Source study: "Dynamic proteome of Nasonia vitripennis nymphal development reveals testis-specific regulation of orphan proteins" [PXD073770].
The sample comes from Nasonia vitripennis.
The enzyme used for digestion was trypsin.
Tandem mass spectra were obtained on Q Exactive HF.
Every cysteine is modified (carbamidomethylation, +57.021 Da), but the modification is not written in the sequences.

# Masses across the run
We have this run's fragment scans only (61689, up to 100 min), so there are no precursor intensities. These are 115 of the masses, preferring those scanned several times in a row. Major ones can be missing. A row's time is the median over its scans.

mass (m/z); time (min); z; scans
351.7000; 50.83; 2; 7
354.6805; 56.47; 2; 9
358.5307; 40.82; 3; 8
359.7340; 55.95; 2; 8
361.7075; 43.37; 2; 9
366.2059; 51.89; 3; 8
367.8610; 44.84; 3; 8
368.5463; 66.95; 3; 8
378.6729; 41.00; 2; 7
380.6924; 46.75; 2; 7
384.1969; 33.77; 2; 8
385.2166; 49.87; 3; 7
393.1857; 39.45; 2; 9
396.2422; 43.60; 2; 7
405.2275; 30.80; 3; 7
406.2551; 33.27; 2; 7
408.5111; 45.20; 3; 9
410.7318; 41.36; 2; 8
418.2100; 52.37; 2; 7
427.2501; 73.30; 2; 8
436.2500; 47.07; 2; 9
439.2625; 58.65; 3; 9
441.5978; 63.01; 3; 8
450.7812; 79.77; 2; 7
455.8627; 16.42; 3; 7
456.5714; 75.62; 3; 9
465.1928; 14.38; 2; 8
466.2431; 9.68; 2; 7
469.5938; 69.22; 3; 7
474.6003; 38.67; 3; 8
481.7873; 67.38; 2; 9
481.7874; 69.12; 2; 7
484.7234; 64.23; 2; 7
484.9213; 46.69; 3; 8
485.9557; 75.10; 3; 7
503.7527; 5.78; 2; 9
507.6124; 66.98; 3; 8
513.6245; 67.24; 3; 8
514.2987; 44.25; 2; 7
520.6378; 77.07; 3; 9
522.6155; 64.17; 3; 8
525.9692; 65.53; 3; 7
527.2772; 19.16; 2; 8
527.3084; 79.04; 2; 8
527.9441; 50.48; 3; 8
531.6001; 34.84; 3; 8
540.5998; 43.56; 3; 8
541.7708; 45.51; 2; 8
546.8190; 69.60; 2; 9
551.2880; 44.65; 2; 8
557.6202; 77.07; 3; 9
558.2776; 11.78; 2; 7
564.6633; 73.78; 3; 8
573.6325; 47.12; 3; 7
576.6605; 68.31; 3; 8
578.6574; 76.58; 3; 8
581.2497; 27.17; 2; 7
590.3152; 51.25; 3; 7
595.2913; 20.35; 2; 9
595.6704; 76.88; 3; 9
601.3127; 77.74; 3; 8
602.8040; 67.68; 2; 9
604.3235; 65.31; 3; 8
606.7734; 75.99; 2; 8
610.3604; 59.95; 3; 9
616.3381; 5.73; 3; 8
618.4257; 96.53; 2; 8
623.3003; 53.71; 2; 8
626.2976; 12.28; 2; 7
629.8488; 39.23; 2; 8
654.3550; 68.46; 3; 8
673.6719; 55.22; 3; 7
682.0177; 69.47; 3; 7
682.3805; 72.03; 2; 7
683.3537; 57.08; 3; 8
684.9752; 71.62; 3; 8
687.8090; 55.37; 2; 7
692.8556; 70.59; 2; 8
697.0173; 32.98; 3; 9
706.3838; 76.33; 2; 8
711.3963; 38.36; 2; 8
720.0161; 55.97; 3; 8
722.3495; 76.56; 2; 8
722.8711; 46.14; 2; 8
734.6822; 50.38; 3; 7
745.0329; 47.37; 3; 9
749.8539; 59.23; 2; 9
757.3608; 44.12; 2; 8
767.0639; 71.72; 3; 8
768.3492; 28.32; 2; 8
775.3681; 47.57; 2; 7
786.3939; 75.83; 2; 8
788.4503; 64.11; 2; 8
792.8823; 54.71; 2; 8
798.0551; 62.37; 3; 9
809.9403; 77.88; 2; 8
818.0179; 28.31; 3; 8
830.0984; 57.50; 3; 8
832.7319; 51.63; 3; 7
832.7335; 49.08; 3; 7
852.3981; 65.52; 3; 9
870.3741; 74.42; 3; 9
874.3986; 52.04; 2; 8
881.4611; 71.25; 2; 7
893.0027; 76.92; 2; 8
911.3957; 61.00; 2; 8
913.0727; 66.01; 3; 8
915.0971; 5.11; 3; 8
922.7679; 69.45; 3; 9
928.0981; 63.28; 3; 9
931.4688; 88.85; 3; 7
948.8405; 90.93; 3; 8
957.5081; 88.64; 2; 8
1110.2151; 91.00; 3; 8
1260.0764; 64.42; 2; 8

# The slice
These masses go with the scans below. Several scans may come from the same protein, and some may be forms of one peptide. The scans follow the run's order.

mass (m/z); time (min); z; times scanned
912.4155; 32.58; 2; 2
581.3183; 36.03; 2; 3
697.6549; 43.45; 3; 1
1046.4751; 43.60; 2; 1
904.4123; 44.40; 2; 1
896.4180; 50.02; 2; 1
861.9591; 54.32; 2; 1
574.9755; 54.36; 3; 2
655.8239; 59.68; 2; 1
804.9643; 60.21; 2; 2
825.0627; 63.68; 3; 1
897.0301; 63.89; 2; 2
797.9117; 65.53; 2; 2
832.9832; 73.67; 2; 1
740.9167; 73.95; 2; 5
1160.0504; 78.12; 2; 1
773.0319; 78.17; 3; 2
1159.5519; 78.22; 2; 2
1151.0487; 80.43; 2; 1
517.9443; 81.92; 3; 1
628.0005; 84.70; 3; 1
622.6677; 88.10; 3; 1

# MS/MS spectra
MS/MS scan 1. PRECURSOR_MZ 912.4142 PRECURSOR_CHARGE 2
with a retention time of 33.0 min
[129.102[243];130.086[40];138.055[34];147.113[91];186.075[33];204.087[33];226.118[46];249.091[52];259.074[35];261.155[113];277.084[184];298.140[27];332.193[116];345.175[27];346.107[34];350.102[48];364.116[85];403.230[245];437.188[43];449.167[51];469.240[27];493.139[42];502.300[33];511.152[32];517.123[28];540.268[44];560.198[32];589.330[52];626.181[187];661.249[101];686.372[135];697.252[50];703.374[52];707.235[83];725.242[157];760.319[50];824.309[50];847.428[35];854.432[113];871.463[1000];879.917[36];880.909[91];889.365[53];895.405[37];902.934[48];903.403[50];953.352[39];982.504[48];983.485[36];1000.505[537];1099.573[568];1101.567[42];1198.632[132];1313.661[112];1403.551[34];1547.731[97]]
Best candidate: M(ox)ESM(ox)DVVEPANSVAANK, probability 0.99
Source protein: type I protein arginine methyltransferase (A0A7M7M1N1)
Peak assignments:
mz,ion
147.11,y1
261.16,y2
332.19,y3
403.23,y4
502.30,y5
589.33,y6
703.37,y7
871.46,y9
1000.51,y10
1099.57,y11
1198.63,y12
1313.66,y13
1547.73,y15
277.08,b2
364.12,b3
511.15,b4
626.18,b5
725.24,b6
824.31,b7
953.35,b8
129.10,y1-H2O
130.09,y1-NH3
854.43,y9-NH3
982.50,y10-H2O
983.49,y10-NH3
259.07,b2-H2O
346.11,b3-H2O
493.14,b4-H2O
661.25,b6-CH4SO
707.24,b6-H2O
760.32,b7-CH4SO
889.37,b8-CH4SO
249.09,a2
697.25,a6
903.40,precursor-H2O^2
298.14,internal EPA
350.10,internal SM(ox)D
449.17,internal SM(ox)DV
469.24,internal PANSV

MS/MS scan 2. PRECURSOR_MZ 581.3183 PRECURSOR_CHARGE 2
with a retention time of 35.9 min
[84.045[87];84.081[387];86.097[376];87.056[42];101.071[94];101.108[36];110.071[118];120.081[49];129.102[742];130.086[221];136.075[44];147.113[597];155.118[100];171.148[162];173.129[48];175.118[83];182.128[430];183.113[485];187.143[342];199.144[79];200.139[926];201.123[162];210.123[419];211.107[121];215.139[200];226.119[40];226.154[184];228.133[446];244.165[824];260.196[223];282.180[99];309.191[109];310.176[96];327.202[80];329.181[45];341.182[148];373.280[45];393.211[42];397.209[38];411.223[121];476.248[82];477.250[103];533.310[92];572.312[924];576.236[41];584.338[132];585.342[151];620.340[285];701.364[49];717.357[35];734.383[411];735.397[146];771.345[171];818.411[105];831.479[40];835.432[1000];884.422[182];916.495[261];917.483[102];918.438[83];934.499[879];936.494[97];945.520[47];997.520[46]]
Best candidate: QVVTNSCLIK, probability 0.99
Source protein: type I protein arginine methyltransferase (A0A7M7M1N1)
Peak assignments:
mz,ion
147.11,y1
260.20,y2
373.28,y3
533.31,y4
620.34,y5
734.38,y6
835.43,y7
934.50,y8
228.13,b2
327.20,b3
129.10,y1-H2O
130.09,y1-NH3
717.36,y6-NH3
818.41,y7-NH3
916.50,y8-H2O
210.12,b2-H2O
211.11,b2-NH3
309.19,b3-H2O
310.18,b3-NH3
411.22,b4-NH3
771.35,b7-H2O
884.42,b8-H2O
997.52,b9-H2O
101.07,a1
200.14,a2
572.31,precursor-H2O^2
171.15,internal VV-CO
173.13,internal VT-CO
183.11,internal VT-H2O
199.14,internal VV
201.12,internal VT
84.05,Q-NH3 immonium
84.08,K-NH3 immonium
86.10,L/I immonium
87.06,N immonium
101.11,K immonium

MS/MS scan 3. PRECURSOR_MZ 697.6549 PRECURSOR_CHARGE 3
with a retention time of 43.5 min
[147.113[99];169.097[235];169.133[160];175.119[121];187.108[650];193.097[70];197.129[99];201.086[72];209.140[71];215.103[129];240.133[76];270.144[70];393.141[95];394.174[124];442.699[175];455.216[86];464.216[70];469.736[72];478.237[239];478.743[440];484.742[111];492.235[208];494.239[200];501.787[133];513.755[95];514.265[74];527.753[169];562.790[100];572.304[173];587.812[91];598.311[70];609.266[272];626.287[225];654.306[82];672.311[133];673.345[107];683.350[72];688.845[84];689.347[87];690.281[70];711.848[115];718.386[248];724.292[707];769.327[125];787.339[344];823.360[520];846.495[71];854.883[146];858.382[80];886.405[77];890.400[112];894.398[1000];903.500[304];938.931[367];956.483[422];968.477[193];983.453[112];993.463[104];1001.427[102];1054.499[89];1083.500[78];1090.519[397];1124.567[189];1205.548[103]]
Best candidate: DVPATNCKDPVAVDDMTSR, probability 0.99
Source protein: type I protein arginine methyltransferase (A0A7M7M1N1)
Peak assignments:
mz,ion
175.12,y1
494.24,y4
609.27,y5
724.29,y6
823.36,y7
894.40,y8
993.46,y9
1090.52,y10
1205.55,y11
854.88,y15^2
890.40,y16^2
938.93,y17^2
215.10,b2
886.41,b8
1001.43,b9
626.29,b12-NH3^2
187.11,a2
169.10,internal PA
169.13,internal VP-CO
197.13,internal VP
270.14,internal PAT
672.31,internal PATNCK

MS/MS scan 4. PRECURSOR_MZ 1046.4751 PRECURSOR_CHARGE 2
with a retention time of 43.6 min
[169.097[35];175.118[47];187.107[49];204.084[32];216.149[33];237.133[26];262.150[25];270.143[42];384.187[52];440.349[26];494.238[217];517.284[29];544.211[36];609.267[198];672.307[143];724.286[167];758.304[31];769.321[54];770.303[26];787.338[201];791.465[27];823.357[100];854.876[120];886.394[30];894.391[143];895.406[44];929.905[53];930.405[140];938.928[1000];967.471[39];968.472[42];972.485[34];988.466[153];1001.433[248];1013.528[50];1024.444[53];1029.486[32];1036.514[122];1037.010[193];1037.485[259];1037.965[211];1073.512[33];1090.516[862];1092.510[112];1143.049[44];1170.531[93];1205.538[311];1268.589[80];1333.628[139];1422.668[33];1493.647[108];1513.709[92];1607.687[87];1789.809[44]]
Best candidate: DVPATNCKDPVAVDDMTSR picked at isotope +1, probability 0.99
Source protein: type I protein arginine methyltransferase (A0A7M7M1N1)
Peak assignments:
mz,ion
175.12,y1
262.15,y2
494.24,y4
609.27,y5
724.29,y6
823.36,y7
894.39,y8
1090.52,y10
1205.54,y11
1333.63,y12
1493.65,y13
1607.69,y14
854.88,y15^2
938.93,y17^2
988.47,y18^2
758.30,b7
886.39,b8
1001.43,b9
1268.59,b12
929.91,y17-H2O^2
930.41,y17-NH3^2
187.11,a2
169.10,internal PA
270.14,internal PAT
384.19,internal PATN
672.31,internal PATNCK

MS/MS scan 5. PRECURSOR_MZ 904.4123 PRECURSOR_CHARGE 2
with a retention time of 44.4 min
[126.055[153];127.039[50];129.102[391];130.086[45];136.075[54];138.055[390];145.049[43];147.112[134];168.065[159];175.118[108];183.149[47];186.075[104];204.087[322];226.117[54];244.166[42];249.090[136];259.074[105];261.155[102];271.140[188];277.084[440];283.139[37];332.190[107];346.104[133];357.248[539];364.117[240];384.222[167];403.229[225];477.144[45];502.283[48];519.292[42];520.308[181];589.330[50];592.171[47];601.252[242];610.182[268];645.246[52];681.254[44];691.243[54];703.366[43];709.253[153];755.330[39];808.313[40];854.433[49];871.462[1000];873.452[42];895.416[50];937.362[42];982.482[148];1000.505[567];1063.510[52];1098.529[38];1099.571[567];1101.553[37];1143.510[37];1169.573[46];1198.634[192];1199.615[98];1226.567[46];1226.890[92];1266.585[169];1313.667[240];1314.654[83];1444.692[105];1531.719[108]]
Against scan 1, this peptide measures about 16.00 Da lighter. Recurring here: scan 1's y4, y6, y7, y9, y10, y11, y12 and y13. Moved by the same mass: scan 1's b5 to 610.18, b6 to 709.25, b7 to 808.31, b8 to 937.36, y15 to 1531.72.
Best candidate: M(ox)ESMDVVEPANSVAANK, probability 0.99
Source protein: type I protein arginine methyltransferase (A0A7M7M1N1)
Peak assignments:
mz,ion
147.11,y1
261.16,y2
332.19,y3
403.23,y4
589.33,y6
703.37,y7
871.46,y9
1000.51,y10
1099.57,y11
1198.63,y12
1313.67,y13
1444.69,y14
1531.72,y15
277.08,b2
364.12,b3
610.18,b5
709.25,b6
808.31,b7
937.36,b8
129.10,y1-H2O
130.09,y1-NH3
854.43,y9-NH3
982.48,y10-H2O
259.07,b2-H2O
346.10,b3-H2O
477.14,b4-H2O
592.17,b5-H2O
691.24,b6-H2O
249.09,a2
681.25,a6
895.42,precursor-H2O^2
283.14,internal PAN

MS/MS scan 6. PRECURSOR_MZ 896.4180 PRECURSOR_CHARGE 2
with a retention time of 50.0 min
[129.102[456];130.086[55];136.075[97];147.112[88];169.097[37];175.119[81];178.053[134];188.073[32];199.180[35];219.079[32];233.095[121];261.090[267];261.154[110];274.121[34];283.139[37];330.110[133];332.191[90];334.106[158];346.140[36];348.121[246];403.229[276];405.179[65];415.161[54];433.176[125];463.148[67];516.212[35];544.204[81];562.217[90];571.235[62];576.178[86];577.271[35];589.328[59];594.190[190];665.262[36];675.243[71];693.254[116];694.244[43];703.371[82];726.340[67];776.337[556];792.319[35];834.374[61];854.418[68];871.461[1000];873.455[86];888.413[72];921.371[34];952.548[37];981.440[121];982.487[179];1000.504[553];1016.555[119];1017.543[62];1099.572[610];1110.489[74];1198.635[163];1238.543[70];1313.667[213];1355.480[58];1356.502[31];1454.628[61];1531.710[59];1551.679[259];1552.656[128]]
Compared with scan 5, this peptide measures about 15.99 Da lighter. Recurring here: that scan's y4, y6, y7, y9, y10, y11, y12 and y13. Shifted by that mass: scan 5's b2 to 261.09, b3 to 348.12, b5 to 594.19, b6 to 693.25, b7 to 792.32.
Best candidate: MESMDVVEPANSVAANK, probability 0.99
Source protein: type I protein arginine methyltransferase (A0A7M7M1N1)
Peak assignments:
mz,ion
147.11,y1
261.15,y2
332.19,y3
403.23,y4
589.33,y6
703.37,y7
871.46,y9
1000.50,y10
1099.57,y11
1198.64,y12
1313.67,y13
261.09,b2
348.12,b3
594.19,b5
693.25,b6
792.32,b7
921.37,b8
129.10,y1-H2O
130.09,y1-NH3
982.49,y10-H2O
330.11,b3-H2O
576.18,b5-H2O
675.24,b6-H2O
233.10,a2
665.26,a6
169.10,internal PA
219.08,internal SM
283.14,internal PAN
334.11,internal SMD
346.14,internal MDV
433.18,internal SMDV
463.15,internal ESMD
Looks chimeric with: KIPSEQEFQEEICR (2+, m/z 896.93): y1 175.12, y4 577.27, y6 834.37, y7 981.44, y8 1110.49, y9 1238.54, y12 1551.68

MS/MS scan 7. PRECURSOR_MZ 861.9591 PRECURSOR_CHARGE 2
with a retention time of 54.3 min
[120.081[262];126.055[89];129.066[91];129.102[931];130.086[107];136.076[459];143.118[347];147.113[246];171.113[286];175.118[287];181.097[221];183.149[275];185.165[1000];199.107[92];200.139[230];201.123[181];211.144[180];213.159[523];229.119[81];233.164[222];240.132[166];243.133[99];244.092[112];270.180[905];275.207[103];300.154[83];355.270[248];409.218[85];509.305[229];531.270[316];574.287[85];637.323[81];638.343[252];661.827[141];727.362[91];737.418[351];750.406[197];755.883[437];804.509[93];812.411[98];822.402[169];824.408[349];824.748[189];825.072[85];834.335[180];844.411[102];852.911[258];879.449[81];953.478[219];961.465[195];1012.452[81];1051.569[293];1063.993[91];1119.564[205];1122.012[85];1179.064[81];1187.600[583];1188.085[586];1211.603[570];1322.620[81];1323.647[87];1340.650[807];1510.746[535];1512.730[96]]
Best candidate: VIGIECSNIVEYAKK, probability 0.99
Source protein: type I protein arginine methyltransferase (A0A7M7M1N1)
Peak assignments:
mz,ion
147.11,y1
275.21,y2
509.31,y4
638.34,y5
737.42,y6
1051.57,y9
1211.60,y10
1340.65,y11
727.36,y12^2
1510.75,y13
755.88,y13^2
812.41,y14^2
213.16,b2
270.18,b3
129.10,y1-H2O
130.09,y1-NH3
1322.62,y11-H2O
1323.65,y11-NH3
661.83,y11-H2O^2
185.17,a2
143.12,internal IG-CO
171.11,internal IG
200.14,internal AK
201.12,internal VE-CO
229.12,internal VE
243.13,internal IE
300.15,internal GIE
136.08,Y immonium

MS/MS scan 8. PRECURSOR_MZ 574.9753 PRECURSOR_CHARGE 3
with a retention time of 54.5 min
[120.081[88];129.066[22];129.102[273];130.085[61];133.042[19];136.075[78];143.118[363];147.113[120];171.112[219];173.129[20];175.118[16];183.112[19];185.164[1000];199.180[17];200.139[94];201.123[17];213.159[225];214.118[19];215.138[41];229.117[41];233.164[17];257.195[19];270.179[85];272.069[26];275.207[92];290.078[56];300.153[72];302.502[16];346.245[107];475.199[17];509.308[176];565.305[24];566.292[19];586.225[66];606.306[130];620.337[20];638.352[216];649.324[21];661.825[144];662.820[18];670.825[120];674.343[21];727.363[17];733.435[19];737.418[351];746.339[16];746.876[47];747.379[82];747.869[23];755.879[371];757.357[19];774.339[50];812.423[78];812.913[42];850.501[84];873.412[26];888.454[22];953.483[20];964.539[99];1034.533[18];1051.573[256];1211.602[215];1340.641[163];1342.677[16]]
The same neutral mass as scan 7, at another charge and at about the same time. Recurring here: that scan's y5, y6, y9, y10, y11, y12^2, y13^2 and y14^2.
Best candidate: VIGIECSNIVEYAKK, probability 0.99
Source protein: type I protein arginine methyltransferase (A0A7M7M1N1)
Peak assignments:
mz,ion
147.11,y1
275.21,y2
346.25,y3
509.31,y4
638.35,y5
737.42,y6
850.50,y7
964.54,y8
1051.57,y9
1211.60,y10
606.31,y10^2
1340.64,y11
670.83,y11^2
727.36,y12^2
755.88,y13^2
812.42,y14^2
213.16,b2
270.18,b3
873.41,b8
129.10,y1-H2O
130.09,y1-NH3
257.20,y2-H2O
620.34,y5-H2O
661.83,y11-H2O^2
746.88,y13-H2O^2
185.16,a2
143.12,internal IG-CO
171.11,internal IG
200.14,internal AK
201.12,internal VE-CO
229.12,internal VE
272.07,internal EC-H2O
290.08,internal EC
300.15,internal GIE
133.04,C(cam) immonium
136.08,Y immonium
747.38,y13-H2O^2 13C

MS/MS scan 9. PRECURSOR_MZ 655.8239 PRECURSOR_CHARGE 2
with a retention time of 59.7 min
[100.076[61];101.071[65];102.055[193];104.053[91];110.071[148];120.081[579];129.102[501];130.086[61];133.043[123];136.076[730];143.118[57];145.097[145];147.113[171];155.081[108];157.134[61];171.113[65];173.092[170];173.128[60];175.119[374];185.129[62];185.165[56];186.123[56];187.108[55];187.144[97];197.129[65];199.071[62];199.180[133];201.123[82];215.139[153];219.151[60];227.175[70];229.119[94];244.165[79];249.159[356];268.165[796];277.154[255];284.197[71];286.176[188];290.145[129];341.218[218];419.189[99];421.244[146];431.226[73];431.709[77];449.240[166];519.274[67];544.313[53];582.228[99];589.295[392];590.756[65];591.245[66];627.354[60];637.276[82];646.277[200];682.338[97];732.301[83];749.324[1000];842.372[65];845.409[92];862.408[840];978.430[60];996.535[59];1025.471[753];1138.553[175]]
Best candidate: ATLYICGIEDR, probability 0.99
Source protein: type I protein arginine methyltransferase (A0A7M7M1N1)
Peak assignments:
mz,ion
175.12,y1
290.15,y2
419.19,y3
589.30,y5
749.32,y6
862.41,y7
431.71,y7^2
1025.47,y8
1138.55,y9
173.09,b2
286.18,b3
449.24,b4
732.30,y6-NH3
155.08,b2-H2O
268.17,b3-H2O
431.23,b4-H2O
544.31,b5-H2O
145.10,a2
421.24,a4
143.12,internal GI-CO
171.11,internal GI
187.14,internal TL-CO
197.13,internal TL-H2O
215.14,internal TL
249.16,internal LY-CO
277.15,internal LY
102.06,E immonium
133.04,C(cam) immonium
136.08,Y immonium

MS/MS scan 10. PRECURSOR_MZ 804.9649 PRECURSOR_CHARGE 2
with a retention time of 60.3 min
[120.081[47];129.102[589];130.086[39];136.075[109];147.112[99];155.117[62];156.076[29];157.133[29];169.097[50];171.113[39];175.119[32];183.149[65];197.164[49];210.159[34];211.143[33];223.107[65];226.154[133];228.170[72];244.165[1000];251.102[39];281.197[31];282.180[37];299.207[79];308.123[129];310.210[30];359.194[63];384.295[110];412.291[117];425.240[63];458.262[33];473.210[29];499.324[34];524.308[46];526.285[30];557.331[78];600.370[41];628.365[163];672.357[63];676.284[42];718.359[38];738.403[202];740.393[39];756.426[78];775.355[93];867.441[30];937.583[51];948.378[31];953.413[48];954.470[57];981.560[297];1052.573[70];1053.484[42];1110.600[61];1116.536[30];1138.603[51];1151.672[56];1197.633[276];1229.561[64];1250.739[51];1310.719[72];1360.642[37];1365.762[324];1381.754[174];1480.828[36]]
Best candidate: KVAISEPLVDVVDPK, probability 0.99
Source protein: type I protein arginine methyltransferase (A0A7M7M1N1)
Peak assignments:
mz,ion
147.11,y1
244.17,y2
359.19,y3
458.26,y4
557.33,y5
672.36,y6
981.56,y9
1110.60,y10
1197.63,y11
1310.72,y12
1381.75,y13
1480.83,y14
228.17,b2
299.21,b3
412.29,b4
499.32,b5
628.37,b6
937.58,b9
1151.67,b11
1250.74,b12
1365.76,b13
129.10,y1-H2O
130.09,y1-NH3
226.15,y2-H2O
210.16,b2-H2O
211.14,b2-NH3
281.20,b3-H2O
282.18,b3-NH3
384.30,a4
600.37,a6
171.11,internal VA
310.21,internal PLV
425.24,internal PLVD
524.31,internal PLVDV

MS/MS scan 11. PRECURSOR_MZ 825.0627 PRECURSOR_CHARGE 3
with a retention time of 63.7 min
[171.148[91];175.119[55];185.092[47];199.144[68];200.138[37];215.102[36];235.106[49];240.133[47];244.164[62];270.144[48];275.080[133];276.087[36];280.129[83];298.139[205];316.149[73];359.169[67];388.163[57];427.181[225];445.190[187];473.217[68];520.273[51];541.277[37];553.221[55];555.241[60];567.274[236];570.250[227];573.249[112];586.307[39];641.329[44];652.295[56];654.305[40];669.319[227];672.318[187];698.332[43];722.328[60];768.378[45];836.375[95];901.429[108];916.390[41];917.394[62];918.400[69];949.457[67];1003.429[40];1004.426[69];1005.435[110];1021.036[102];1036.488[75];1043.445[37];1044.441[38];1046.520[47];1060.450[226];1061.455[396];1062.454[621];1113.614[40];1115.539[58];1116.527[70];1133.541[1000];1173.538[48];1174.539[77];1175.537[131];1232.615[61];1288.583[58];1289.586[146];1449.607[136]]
Best candidate: (ac)-ATTEQVPAASNEVPSLNSDNATSK, probability 0.99
Source protein: type I protein arginine methyltransferase (A0A7M7M1N1)
Peak assignments:
mz,ion
520.27,y5
722.33,y7
836.38,y8
949.46,y9
1036.49,y10
1133.54,y11
567.27,y11^2
1232.62,y12
901.43,y18^2
215.10,b2
316.15,b3
445.19,b4
573.25,b5
672.32,b6
1115.54,y11-H2O
298.14,b3-H2O
427.18,b4-H2O
555.24,b5-H2O
654.31,b6-H2O
185.09,internal PS
240.13,internal PAA
570.25,internal PAASNE

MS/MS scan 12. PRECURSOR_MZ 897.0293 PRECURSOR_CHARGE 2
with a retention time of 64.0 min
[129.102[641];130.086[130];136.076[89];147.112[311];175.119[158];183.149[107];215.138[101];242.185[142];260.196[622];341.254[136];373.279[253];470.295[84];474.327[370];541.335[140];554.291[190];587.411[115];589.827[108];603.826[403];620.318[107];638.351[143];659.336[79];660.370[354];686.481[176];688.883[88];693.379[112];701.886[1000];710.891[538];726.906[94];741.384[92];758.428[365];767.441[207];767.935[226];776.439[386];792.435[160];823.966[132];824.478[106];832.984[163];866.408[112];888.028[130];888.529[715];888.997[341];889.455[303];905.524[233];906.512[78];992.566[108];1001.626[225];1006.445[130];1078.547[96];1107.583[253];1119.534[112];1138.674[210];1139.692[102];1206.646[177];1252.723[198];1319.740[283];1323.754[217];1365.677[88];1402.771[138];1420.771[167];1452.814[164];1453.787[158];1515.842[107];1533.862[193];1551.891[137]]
Best candidate: KIVEANHLSDVITILK, probability 0.99
Source protein: type I protein arginine methyltransferase (A0A7M7M1N1)
Peak assignments:
mz,ion
147.11,y1
260.20,y2
373.28,y3
474.33,y4
587.41,y5
686.48,y6
888.53,y8
1001.63,y9
1138.67,y10
1252.72,y11
1323.75,y12
1452.81,y13
726.91,y13^2
1551.89,y14
776.44,y14^2
832.98,y15^2
242.19,b2
341.25,b3
470.30,b4
541.34,b5
792.44,b7
905.52,b8
992.57,b9
1107.58,b10
554.29,b10^2
1206.65,b11
603.83,b11^2
1319.74,b12
660.37,b12^2
1420.77,b13
710.89,b13^2
1533.86,b14
767.44,b14^2
823.97,b15^2
129.10,y1-H2O
130.09,y1-NH3
767.94,y14-NH3^2
824.48,y15-NH3^2
638.35,b6-NH3
1402.77,b13-H2O
701.89,b13-H2O^2
1515.84,b14-H2O
758.43,b14-H2O^2
888.03,precursor-H2O^2
215.14,internal IT

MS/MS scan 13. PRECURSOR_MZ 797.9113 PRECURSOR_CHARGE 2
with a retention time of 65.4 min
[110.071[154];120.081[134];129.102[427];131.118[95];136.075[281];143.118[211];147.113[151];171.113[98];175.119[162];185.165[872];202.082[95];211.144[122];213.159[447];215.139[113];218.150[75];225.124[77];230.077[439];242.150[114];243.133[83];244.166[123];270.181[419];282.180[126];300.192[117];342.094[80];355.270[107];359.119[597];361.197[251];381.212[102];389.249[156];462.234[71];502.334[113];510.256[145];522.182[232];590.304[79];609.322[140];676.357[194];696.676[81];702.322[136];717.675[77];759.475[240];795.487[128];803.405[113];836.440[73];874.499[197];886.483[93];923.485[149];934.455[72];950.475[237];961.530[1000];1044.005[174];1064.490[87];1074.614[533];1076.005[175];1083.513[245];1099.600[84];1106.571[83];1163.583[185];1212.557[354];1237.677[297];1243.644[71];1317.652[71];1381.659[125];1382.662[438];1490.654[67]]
Relative to scan 7, the neutral mass is about 128.10 Da lighter. The peaks in common include that scan's b2, b3 and y1. Moved by the same mass: that scan's y4 to 381.21 (y3 here), y5 to 510.26 (y4 here), y6 to 609.32 (y5 here), y9 to 923.49 (y8 here), y10 to 1083.51 (y9 here).
Best candidate: VIGIECSNIVEYAK, probability 0.99
Source protein: type I protein arginine methyltransferase (A0A7M7M1N1)
Peak assignments:
mz,ion
147.11,y1
218.15,y2
381.21,y3
510.26,y4
609.32,y5
923.49,y8
1083.51,y9
1212.56,y10
1382.66,y12
213.16,b2
270.18,b3
129.10,y1-H2O
185.17,a2
136.08,Y immonium

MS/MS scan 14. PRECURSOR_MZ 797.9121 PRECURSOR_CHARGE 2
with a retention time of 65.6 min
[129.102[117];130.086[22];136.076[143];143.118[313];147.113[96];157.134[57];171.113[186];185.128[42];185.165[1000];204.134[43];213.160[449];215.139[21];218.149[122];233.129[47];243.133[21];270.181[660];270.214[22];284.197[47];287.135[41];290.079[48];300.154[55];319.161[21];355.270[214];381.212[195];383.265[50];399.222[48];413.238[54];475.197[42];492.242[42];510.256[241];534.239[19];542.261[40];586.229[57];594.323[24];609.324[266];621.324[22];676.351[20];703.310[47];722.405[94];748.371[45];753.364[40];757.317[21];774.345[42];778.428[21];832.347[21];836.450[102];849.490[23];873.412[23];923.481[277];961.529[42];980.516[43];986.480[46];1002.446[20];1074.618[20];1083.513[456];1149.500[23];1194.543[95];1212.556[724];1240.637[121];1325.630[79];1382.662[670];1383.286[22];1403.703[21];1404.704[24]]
The same precursor as scan 13 and at about the same time. The peaks in common include that scan's y2, y3, y4, y5, y8, y9, y10 and y12.
Best candidate: VIGIECSNIVEYAK, probability 0.99
Source protein: type I protein arginine methyltransferase (A0A7M7M1N1)
Peak assignments:
mz,ion
147.11,y1
218.15,y2
381.21,y3
510.26,y4
609.32,y5
722.41,y6
836.45,y7
923.48,y8
1083.51,y9
542.26,y9^2
1212.56,y10
1325.63,y11
1382.66,y12
748.37,y13^2
213.16,b2
270.18,b3
383.27,b4
873.41,b8
129.10,y1-H2O
130.09,y1-NH3
492.24,y4-H2O
1194.54,y10-H2O
185.17,a2
355.27,a4
143.12,internal IG-CO
171.11,internal IG
215.14,internal IE-CO
243.13,internal IE
284.20,internal IGI
290.08,internal EC
300.15,internal GIE
413.24,internal IGIE
475.20,internal CSNI
136.08,Y immonium
Looks chimeric with: LAGGSDAQTGQYPYMAAIKFDGK (3+, m/z 797.05): b2 185.13, y2 204.13, y3 319.16, y5 594.32, y9 980.52, y11 1240.64, y12 1403.70

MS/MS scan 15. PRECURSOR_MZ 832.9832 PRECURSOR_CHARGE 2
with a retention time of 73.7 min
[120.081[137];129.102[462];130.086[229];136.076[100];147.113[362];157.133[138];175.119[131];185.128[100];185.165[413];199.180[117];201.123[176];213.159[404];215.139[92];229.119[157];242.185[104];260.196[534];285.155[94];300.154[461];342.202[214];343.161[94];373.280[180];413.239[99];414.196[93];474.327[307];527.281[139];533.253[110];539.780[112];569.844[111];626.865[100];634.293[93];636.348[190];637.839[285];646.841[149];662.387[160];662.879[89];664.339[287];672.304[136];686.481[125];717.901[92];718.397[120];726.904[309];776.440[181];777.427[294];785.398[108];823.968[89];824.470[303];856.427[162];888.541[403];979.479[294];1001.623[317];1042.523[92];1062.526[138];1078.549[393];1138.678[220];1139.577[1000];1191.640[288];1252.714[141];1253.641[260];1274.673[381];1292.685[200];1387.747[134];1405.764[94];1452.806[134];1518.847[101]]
Relative to scan 12, the neutral mass is about 128.09 Da lighter. Shared peaks include that scan's y6, y8, y9, y10, y11, y13, y13^2 and y14^2. Moved by the same mass: scan 12's b3 to 213.16 (b2 here), b4 to 342.20 (b3 here), b5 to 413.24 (b4 here), b7 to 664.34 (b6 here), b8 to 777.43 (b7 here).
Best candidate: IVEANHLSDVITILK, probability 0.99
Source protein: type I protein arginine methyltransferase (A0A7M7M1N1)
Peak assignments:
mz,ion
147.11,y1
260.20,y2
373.28,y3
474.33,y4
686.48,y6
888.54,y8
1001.62,y9
1138.68,y10
569.84,y10^2
1252.71,y11
626.87,y11^2
662.39,y12^2
1452.81,y13
726.90,y13^2
776.44,y14^2
213.16,b2
342.20,b3
413.24,b4
527.28,b5
664.34,b6
777.43,b7
979.48,b9
1078.55,b10
539.78,b10^2
1191.64,b11
1292.69,b12
646.84,b12^2
1405.76,b13
1518.85,b14
129.10,y1-H2O
130.09,y1-NH3
242.19,y2-H2O
717.90,y13-H2O^2
718.40,y13-NH3^2
1274.67,b12-H2O
637.84,b12-H2O^2
1387.75,b13-H2O
185.17,a2
636.35,a6
823.97,precursor-H2O^2
824.47,precursor-NH3^2
201.12,internal LS
215.14,internal IT
229.12,internal VE
414.20,internal VEAN
Looks chimeric with: AIDLNPSVAIYYGNR (2+, m/z 833.43): y1 175.12, b2 185.13, b3 300.15, y6 785.40, y7 856.43, y9 1042.52, y10 1139.58

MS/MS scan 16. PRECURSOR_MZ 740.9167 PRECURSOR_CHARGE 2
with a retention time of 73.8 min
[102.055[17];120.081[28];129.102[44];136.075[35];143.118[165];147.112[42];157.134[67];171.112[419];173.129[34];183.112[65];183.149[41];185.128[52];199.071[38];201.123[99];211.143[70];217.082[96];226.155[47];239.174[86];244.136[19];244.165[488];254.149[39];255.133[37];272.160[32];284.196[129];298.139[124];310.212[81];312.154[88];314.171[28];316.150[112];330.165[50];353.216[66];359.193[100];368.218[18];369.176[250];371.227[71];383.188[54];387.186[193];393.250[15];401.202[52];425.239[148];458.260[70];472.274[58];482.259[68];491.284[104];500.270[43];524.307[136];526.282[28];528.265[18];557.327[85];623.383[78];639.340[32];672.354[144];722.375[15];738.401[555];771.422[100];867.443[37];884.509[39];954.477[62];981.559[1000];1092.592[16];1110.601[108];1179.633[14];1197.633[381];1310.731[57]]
Compared with scan 10, the neutral mass is about 128.10 Da lighter. Recurring here: that scan's y2, y3, y4, y5, y6, y9, y10 and y11. Moved by the same mass: that scan's b3 to 171.11 (b2 here), b4 to 284.20 (b3 here), b5 to 371.23 (b4 here), b6 to 500.27 (b5 here).
Best candidate: VAISEPLVDVVDPK, probability 0.99
Source protein: type I protein arginine methyltransferase (A0A7M7M1N1)
Peak assignments:
mz,ion
147.11,y1
244.17,y2
359.19,y3
458.26,y4
557.33,y5
672.35,y6
771.42,y7
884.51,y8
981.56,y9
491.28,y9^2
1110.60,y10
1197.63,y11
171.11,b2
284.20,b3
371.23,b4
500.27,b5
129.10,y1-H2O
226.16,y2-H2O
1092.59,y10-H2O
1179.63,y11-H2O
353.22,b4-H2O
482.26,b5-H2O
143.12,a2
472.27,a5
157.13,internal AI-CO
173.13,internal IS-CO
183.11,internal IS-H2O
183.15,internal PL-CO
185.13,internal AI
199.07,internal SE-H2O
201.12,internal IS
211.14,internal PL
217.08,internal SE
254.15,internal AIS-H2O
272.16,internal AIS
310.21,internal PLV
312.15,internal VDP
314.17,internal VDV
330.17,internal ISE
401.20,internal AISE
425.24,internal PLVD
524.31,internal PLVDV
102.06,E immonium

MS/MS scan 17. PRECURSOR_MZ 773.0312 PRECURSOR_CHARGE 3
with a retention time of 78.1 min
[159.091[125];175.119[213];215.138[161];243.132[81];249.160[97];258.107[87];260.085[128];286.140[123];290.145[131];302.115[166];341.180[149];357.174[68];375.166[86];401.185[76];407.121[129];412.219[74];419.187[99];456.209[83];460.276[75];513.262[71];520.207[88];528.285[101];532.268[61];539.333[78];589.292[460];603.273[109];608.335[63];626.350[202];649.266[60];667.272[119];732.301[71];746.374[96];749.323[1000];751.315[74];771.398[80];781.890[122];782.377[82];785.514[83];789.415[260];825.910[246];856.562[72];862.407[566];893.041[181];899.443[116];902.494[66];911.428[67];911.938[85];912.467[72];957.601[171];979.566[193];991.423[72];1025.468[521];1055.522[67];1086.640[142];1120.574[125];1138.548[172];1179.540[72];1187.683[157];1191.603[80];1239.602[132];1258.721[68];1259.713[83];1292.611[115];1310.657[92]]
Relative to scan 9, the neutral mass is about 1006.44 Da heavier. Shared peaks include that scan's y1, y2, y3, y5, y6, y7, y8 and y9. Shifted by that mass: scan 9's b2 to 1179.54 (b11 here), b3 to 1292.61 (b12 here).
Best candidate: SDGM(ox)LFPDKATLYICGIEDR, probability 0.99
Source protein: type I protein arginine methyltransferase (A0A7M7M1N1)
Peak assignments:
mz,ion
175.12,y1
290.15,y2
419.19,y3
532.27,y4
589.29,y5
749.32,y6
375.17,y6^2
862.41,y7
1025.47,y8
1138.55,y9
1239.60,y10
825.91,y14^2
899.44,y15^2
260.09,b3
407.12,b4
520.21,b5
667.27,b6
1179.54,b11
1292.61,b12
732.30,y6-NH3
456.21,b5-CH4SO
603.27,b6-CH4SO
649.27,b6-H2O
215.14,internal TL
243.13,internal IE
341.18,internal PDK
412.22,internal PDKA
513.26,internal PDKAT
626.35,internal PDKATL

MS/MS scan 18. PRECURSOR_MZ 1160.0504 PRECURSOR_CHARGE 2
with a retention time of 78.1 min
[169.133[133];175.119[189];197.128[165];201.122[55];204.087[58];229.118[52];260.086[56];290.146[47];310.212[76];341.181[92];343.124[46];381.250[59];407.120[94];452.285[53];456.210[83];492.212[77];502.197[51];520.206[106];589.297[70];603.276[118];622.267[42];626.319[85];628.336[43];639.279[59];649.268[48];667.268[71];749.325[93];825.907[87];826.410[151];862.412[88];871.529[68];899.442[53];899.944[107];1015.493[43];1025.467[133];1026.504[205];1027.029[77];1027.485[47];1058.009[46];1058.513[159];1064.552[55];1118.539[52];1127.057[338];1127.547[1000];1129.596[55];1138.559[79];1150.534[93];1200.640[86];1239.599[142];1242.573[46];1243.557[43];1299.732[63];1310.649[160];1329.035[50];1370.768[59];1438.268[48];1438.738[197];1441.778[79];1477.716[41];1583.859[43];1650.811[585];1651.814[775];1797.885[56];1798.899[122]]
Best candidate: SDGM(ox)LFPDKATLYICGIEDR picked at isotope +2, probability 0.99
Source protein: type I protein arginine methyltransferase (A0A7M7M1N1)
Peak assignments:
mz,ion
175.12,y1
290.15,y2
589.30,y5
749.33,y6
862.41,y7
1025.47,y8
1138.56,y9
1239.60,y10
1310.65,y11
1438.74,y12
1650.81,y14
825.91,y14^2
1797.89,y15
899.44,y15^2
1058.01,y18^2
260.09,b3
407.12,b4
520.21,b5
667.27,b6
343.12,b4-CH4SO
456.21,b5-CH4SO
502.20,b5-H2O
603.28,b6-CH4SO
649.27,b6-H2O
492.21,a5
639.28,a6
1150.53,precursor-NH3^2
341.18,internal PDK
826.41,y14^2 13C
899.94,y15^2 13C
1058.51,y18^2 13C
1651.81,y14 13C
1798.90,y15 13C

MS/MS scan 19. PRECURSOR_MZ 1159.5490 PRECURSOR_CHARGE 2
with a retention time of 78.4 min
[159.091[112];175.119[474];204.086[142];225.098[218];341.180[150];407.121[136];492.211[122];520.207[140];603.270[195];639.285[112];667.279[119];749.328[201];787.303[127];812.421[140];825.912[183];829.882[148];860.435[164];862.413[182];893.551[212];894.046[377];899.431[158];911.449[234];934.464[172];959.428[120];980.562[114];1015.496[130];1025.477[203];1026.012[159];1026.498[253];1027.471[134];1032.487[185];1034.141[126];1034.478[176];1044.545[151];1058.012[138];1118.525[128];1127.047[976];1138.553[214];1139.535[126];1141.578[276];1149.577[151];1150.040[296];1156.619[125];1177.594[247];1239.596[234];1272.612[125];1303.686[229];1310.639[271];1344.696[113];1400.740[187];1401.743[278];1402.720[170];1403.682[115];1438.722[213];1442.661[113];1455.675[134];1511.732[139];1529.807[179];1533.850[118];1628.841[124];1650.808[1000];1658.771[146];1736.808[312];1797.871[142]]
Best candidate: SDGM(ox)LFPDKATLYICGIEDR picked at isotope +1, probability 0.99
Source protein: type I protein arginine methyltransferase (A0A7M7M1N1)
Peak assignments:
mz,ion
175.12,y1
749.33,y6
862.41,y7
1025.48,y8
1138.55,y9
1239.60,y10
1310.64,y11
1438.72,y12
1650.81,y14
825.91,y14^2
1797.87,y15
899.43,y15^2
1058.01,y18^2
407.12,b4
520.21,b5
667.28,b6
1455.68,b13
1026.01,y18-CH4SO^2
492.21,a5
1127.05,precursor-CH4SO^2
1150.04,precursor-H2O^2
341.18,internal PDK

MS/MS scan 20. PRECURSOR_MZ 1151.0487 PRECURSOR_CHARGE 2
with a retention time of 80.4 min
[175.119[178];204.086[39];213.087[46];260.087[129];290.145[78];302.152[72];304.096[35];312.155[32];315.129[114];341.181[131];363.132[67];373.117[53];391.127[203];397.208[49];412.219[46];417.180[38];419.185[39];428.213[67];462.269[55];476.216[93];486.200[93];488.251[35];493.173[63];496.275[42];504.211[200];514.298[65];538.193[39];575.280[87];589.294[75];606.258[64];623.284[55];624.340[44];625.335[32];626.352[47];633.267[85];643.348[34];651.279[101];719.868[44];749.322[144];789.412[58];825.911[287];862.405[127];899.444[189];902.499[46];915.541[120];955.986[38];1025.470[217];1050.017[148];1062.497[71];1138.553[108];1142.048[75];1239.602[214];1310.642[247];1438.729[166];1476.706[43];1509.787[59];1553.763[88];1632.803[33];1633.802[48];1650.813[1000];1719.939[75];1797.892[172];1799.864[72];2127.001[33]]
Compared with scan 17, the neutral mass is about 15.99 Da lighter. The peaks in common include that scan's y5, y6, y7, y8, y9, y10, y14^2 and y15^2. Shifted by that mass: that scan's b4 to 391.13, b5 to 504.21, b6 to 651.28.
Best candidate: SDGMLFPDKATLYICGIEDR, probability 0.99
Source protein: type I protein arginine methyltransferase (A0A7M7M1N1)
Peak assignments:
mz,ion
175.12,y1
290.15,y2
419.19,y3
589.29,y5
749.32,y6
862.41,y7
1025.47,y8
1138.55,y9
1239.60,y10
1310.64,y11
1438.73,y12
719.87,y12^2
1553.76,y13
1650.81,y14
825.91,y14^2
1797.89,y15
899.44,y15^2
955.99,y16^2
1050.02,y18^2
260.09,b3
391.13,b4
504.21,b5
651.28,b6
1062.50,b10
1632.80,y14-H2O
1633.80,y14-NH3
373.12,b4-H2O
486.20,b5-H2O
633.27,b6-H2O
363.13,a4
476.22,a5
623.28,a6
1142.05,precursor-H2O^2
213.09,internal PD
302.15,internal GML
304.10,internal DGM
341.18,internal PDK
412.22,internal PDKA
417.18,internal DGML
488.25,internal FPDK
626.35,internal PDKATL

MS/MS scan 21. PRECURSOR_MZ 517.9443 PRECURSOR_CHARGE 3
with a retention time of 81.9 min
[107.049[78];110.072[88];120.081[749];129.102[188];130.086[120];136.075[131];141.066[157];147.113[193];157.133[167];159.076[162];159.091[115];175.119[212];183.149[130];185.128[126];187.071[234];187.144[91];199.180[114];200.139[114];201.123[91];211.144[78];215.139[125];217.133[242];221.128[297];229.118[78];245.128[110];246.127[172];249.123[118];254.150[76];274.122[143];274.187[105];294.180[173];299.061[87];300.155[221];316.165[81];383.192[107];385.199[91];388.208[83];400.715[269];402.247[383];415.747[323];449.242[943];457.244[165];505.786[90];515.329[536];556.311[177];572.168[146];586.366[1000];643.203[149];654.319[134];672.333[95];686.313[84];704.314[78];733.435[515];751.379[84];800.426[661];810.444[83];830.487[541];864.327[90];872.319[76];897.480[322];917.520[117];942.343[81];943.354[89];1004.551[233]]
Best candidate: ADLTFSSPFALQVR, probability 0.99
Source protein: type I protein arginine methyltransferase (A0A7M7M1N1)
Peak assignments:
mz,ion
175.12,y1
274.19,y2
402.25,y3
515.33,y4
586.37,y5
733.44,y6
830.49,y7
415.75,y7^2
917.52,y8
1004.55,y9
187.07,b2
300.16,b3
383.19,b4-H2O
159.08,a2
157.13,internal AL-CO
185.13,internal AL
187.14,internal LT-CO
201.12,internal DL-CO
215.14,internal LT
217.13,internal PF-CO
221.13,internal TF-CO
229.12,internal DL
245.13,internal PF
249.12,internal TF
316.17,internal PFA
449.24,internal LTFS
120.08,F immonium

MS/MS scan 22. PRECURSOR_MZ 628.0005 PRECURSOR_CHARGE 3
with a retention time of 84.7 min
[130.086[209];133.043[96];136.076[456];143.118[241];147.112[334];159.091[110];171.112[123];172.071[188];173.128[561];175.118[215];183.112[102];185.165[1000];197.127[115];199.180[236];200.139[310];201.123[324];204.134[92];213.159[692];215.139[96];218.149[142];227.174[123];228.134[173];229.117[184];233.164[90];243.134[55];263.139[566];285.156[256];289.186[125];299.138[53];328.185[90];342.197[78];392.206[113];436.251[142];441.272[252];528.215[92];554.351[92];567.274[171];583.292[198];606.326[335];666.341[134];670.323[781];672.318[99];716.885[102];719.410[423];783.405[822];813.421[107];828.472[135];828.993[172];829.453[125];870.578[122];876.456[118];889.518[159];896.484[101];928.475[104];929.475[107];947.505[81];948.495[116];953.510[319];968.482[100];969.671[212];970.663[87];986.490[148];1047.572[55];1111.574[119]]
Best candidate: IVLDIGCGTGILSM(ox)FAAK, probability 0.99
Source protein: type I protein arginine methyltransferase (A0A7M7M1N1)
Peak assignments:
mz,ion
147.11,y1
218.15,y2
289.19,y3
436.25,y4
583.29,y5
670.32,y6
783.41,y7
392.21,y7^2
896.48,y8
953.51,y9
1111.57,y11
213.16,b2
441.27,b4
554.35,b5
929.48,b9
986.49,b10
130.09,y1-NH3
200.14,y2-H2O
201.12,y2-NH3
606.33,y6-CH4SO
719.41,y7-CH4SO
968.48,b10-H2O
185.17,a2
143.12,internal IG-CO
171.11,internal IG
199.18,internal IL-CO
227.17,internal IL
229.12,internal LD
328.19,internal VLD
133.04,C(cam) immonium

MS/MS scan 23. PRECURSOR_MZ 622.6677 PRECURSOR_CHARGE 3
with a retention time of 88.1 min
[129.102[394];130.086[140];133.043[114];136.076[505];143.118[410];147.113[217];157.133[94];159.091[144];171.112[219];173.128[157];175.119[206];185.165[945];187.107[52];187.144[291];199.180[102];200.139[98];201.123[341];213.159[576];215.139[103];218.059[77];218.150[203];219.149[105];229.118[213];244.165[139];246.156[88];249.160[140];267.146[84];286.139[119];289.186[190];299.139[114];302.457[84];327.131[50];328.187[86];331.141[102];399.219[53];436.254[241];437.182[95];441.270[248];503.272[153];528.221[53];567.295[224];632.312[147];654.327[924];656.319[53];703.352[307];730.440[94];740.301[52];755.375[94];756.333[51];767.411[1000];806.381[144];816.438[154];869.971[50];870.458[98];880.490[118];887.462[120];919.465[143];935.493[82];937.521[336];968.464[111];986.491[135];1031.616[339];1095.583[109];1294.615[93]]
Compared with scan 22, this peptide measures about 16.00 Da lighter. The peaks in common include scan 22's b2, b4, b10, y1, y2, y3 and y4. Moved by the same mass: scan 22's y5 to 567.30, y6 to 654.33, y7 to 767.41, y8 to 880.49, y9 to 937.52.
Best candidate: IVLDIGCGTGILSMFAAK, probability 0.99
Source protein: type I protein arginine methyltransferase (A0A7M7M1N1)
Peak assignments:
mz,ion
147.11,y1
218.15,y2
289.19,y3
436.25,y4
567.30,y5
654.33,y6
767.41,y7
880.49,y8
937.52,y9
1095.58,y11
213.16,b2
441.27,b4
986.49,b10
129.10,y1-H2O
130.09,y1-NH3
200.14,y2-H2O
201.12,y2-NH3
1294.62,y13-H2O
185.17,a2
143.12,internal IG-CO
171.11,internal IG
218.06,internal GC
229.12,internal LD
286.14,internal DIG
328.19,internal VLD
331.14,internal IGC
437.18,internal SMFA
133.04,C(cam) immonium

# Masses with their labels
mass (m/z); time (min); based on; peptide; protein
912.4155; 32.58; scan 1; M(ox)ESM(ox)DVVEPANSVAANK; type I protein arginine methyltransferase (A0A7M7M1N1)
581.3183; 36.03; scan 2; QVVTNSCLIK; type I protein arginine methyltransferase (A0A7M7M1N1)
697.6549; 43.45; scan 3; DVPATNCKDPVAVDDMTSR; type I protein arginine methyltransferase (A0A7M7M1N1)
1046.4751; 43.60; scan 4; DVPATNCKDPVAVDDMTSR picked at isotope +1; type I protein arginine methyltransferase (A0A7M7M1N1)
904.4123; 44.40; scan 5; M(ox)ESMDVVEPANSVAANK; type I protein arginine methyltransferase (A0A7M7M1N1)
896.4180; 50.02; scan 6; MESMDVVEPANSVAANK; type I protein arginine methyltransferase (A0A7M7M1N1)
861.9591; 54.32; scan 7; VIGIECSNIVEYAKK; type I protein arginine methyltransferase (A0A7M7M1N1)
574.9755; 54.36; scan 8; VIGIECSNIVEYAKK; type I protein arginine methyltransferase (A0A7M7M1N1)
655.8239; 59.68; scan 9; ATLYICGIEDR; type I protein arginine methyltransferase (A0A7M7M1N1)
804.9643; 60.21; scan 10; KVAISEPLVDVVDPK; type I protein arginine methyltransferase (A0A7M7M1N1)
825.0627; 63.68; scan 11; (ac)-ATTEQVPAASNEVPSLNSDNATSK; type I protein arginine methyltransferase (A0A7M7M1N1)
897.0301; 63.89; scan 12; KIVEANHLSDVITILK; type I protein arginine methyltransferase (A0A7M7M1N1)
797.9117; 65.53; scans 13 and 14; VIGIECSNIVEYAK; type I protein arginine methyltransferase (A0A7M7M1N1)
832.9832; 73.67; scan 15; IVEANHLSDVITILK; type I protein arginine methyltransferase (A0A7M7M1N1)
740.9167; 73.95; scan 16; VAISEPLVDVVDPK; type I protein arginine methyltransferase (A0A7M7M1N1)
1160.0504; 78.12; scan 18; SDGM(ox)LFPDKATLYICGIEDR picked at isotope +2; type I protein arginine methyltransferase (A0A7M7M1N1)
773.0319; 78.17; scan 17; SDGM(ox)LFPDKATLYICGIEDR; type I protein arginine methyltransferase (A0A7M7M1N1)
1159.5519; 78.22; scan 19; SDGM(ox)LFPDKATLYICGIEDR picked at isotope +1; type I protein arginine methyltransferase (A0A7M7M1N1)
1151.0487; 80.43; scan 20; SDGMLFPDKATLYICGIEDR; type I protein arginine methyltransferase (A0A7M7M1N1)
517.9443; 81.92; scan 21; ADLTFSSPFALQVR; type I protein arginine methyltransferase (A0A7M7M1N1)
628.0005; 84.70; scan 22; IVLDIGCGTGILSM(ox)FAAK; type I protein arginine methyltransferase (A0A7M7M1N1)
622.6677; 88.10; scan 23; IVLDIGCGTGILSMFAAK; type I protein arginine methyltransferase (A0A7M7M1N1)

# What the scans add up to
- Scans 1, 2, 3, 4, 5, 6, 7, 8, 9, 10, 11, 12, 13, 14, 15, 16, 17, 18, 19, 20, 21, 22 and 23: 14 peptides of type I protein arginine methyltransferase (A0A7M7M1N1). These scans cover residues 2-61, 102-119, 125-154, 200-219, 242-266 and 276-289 of its 384 residues.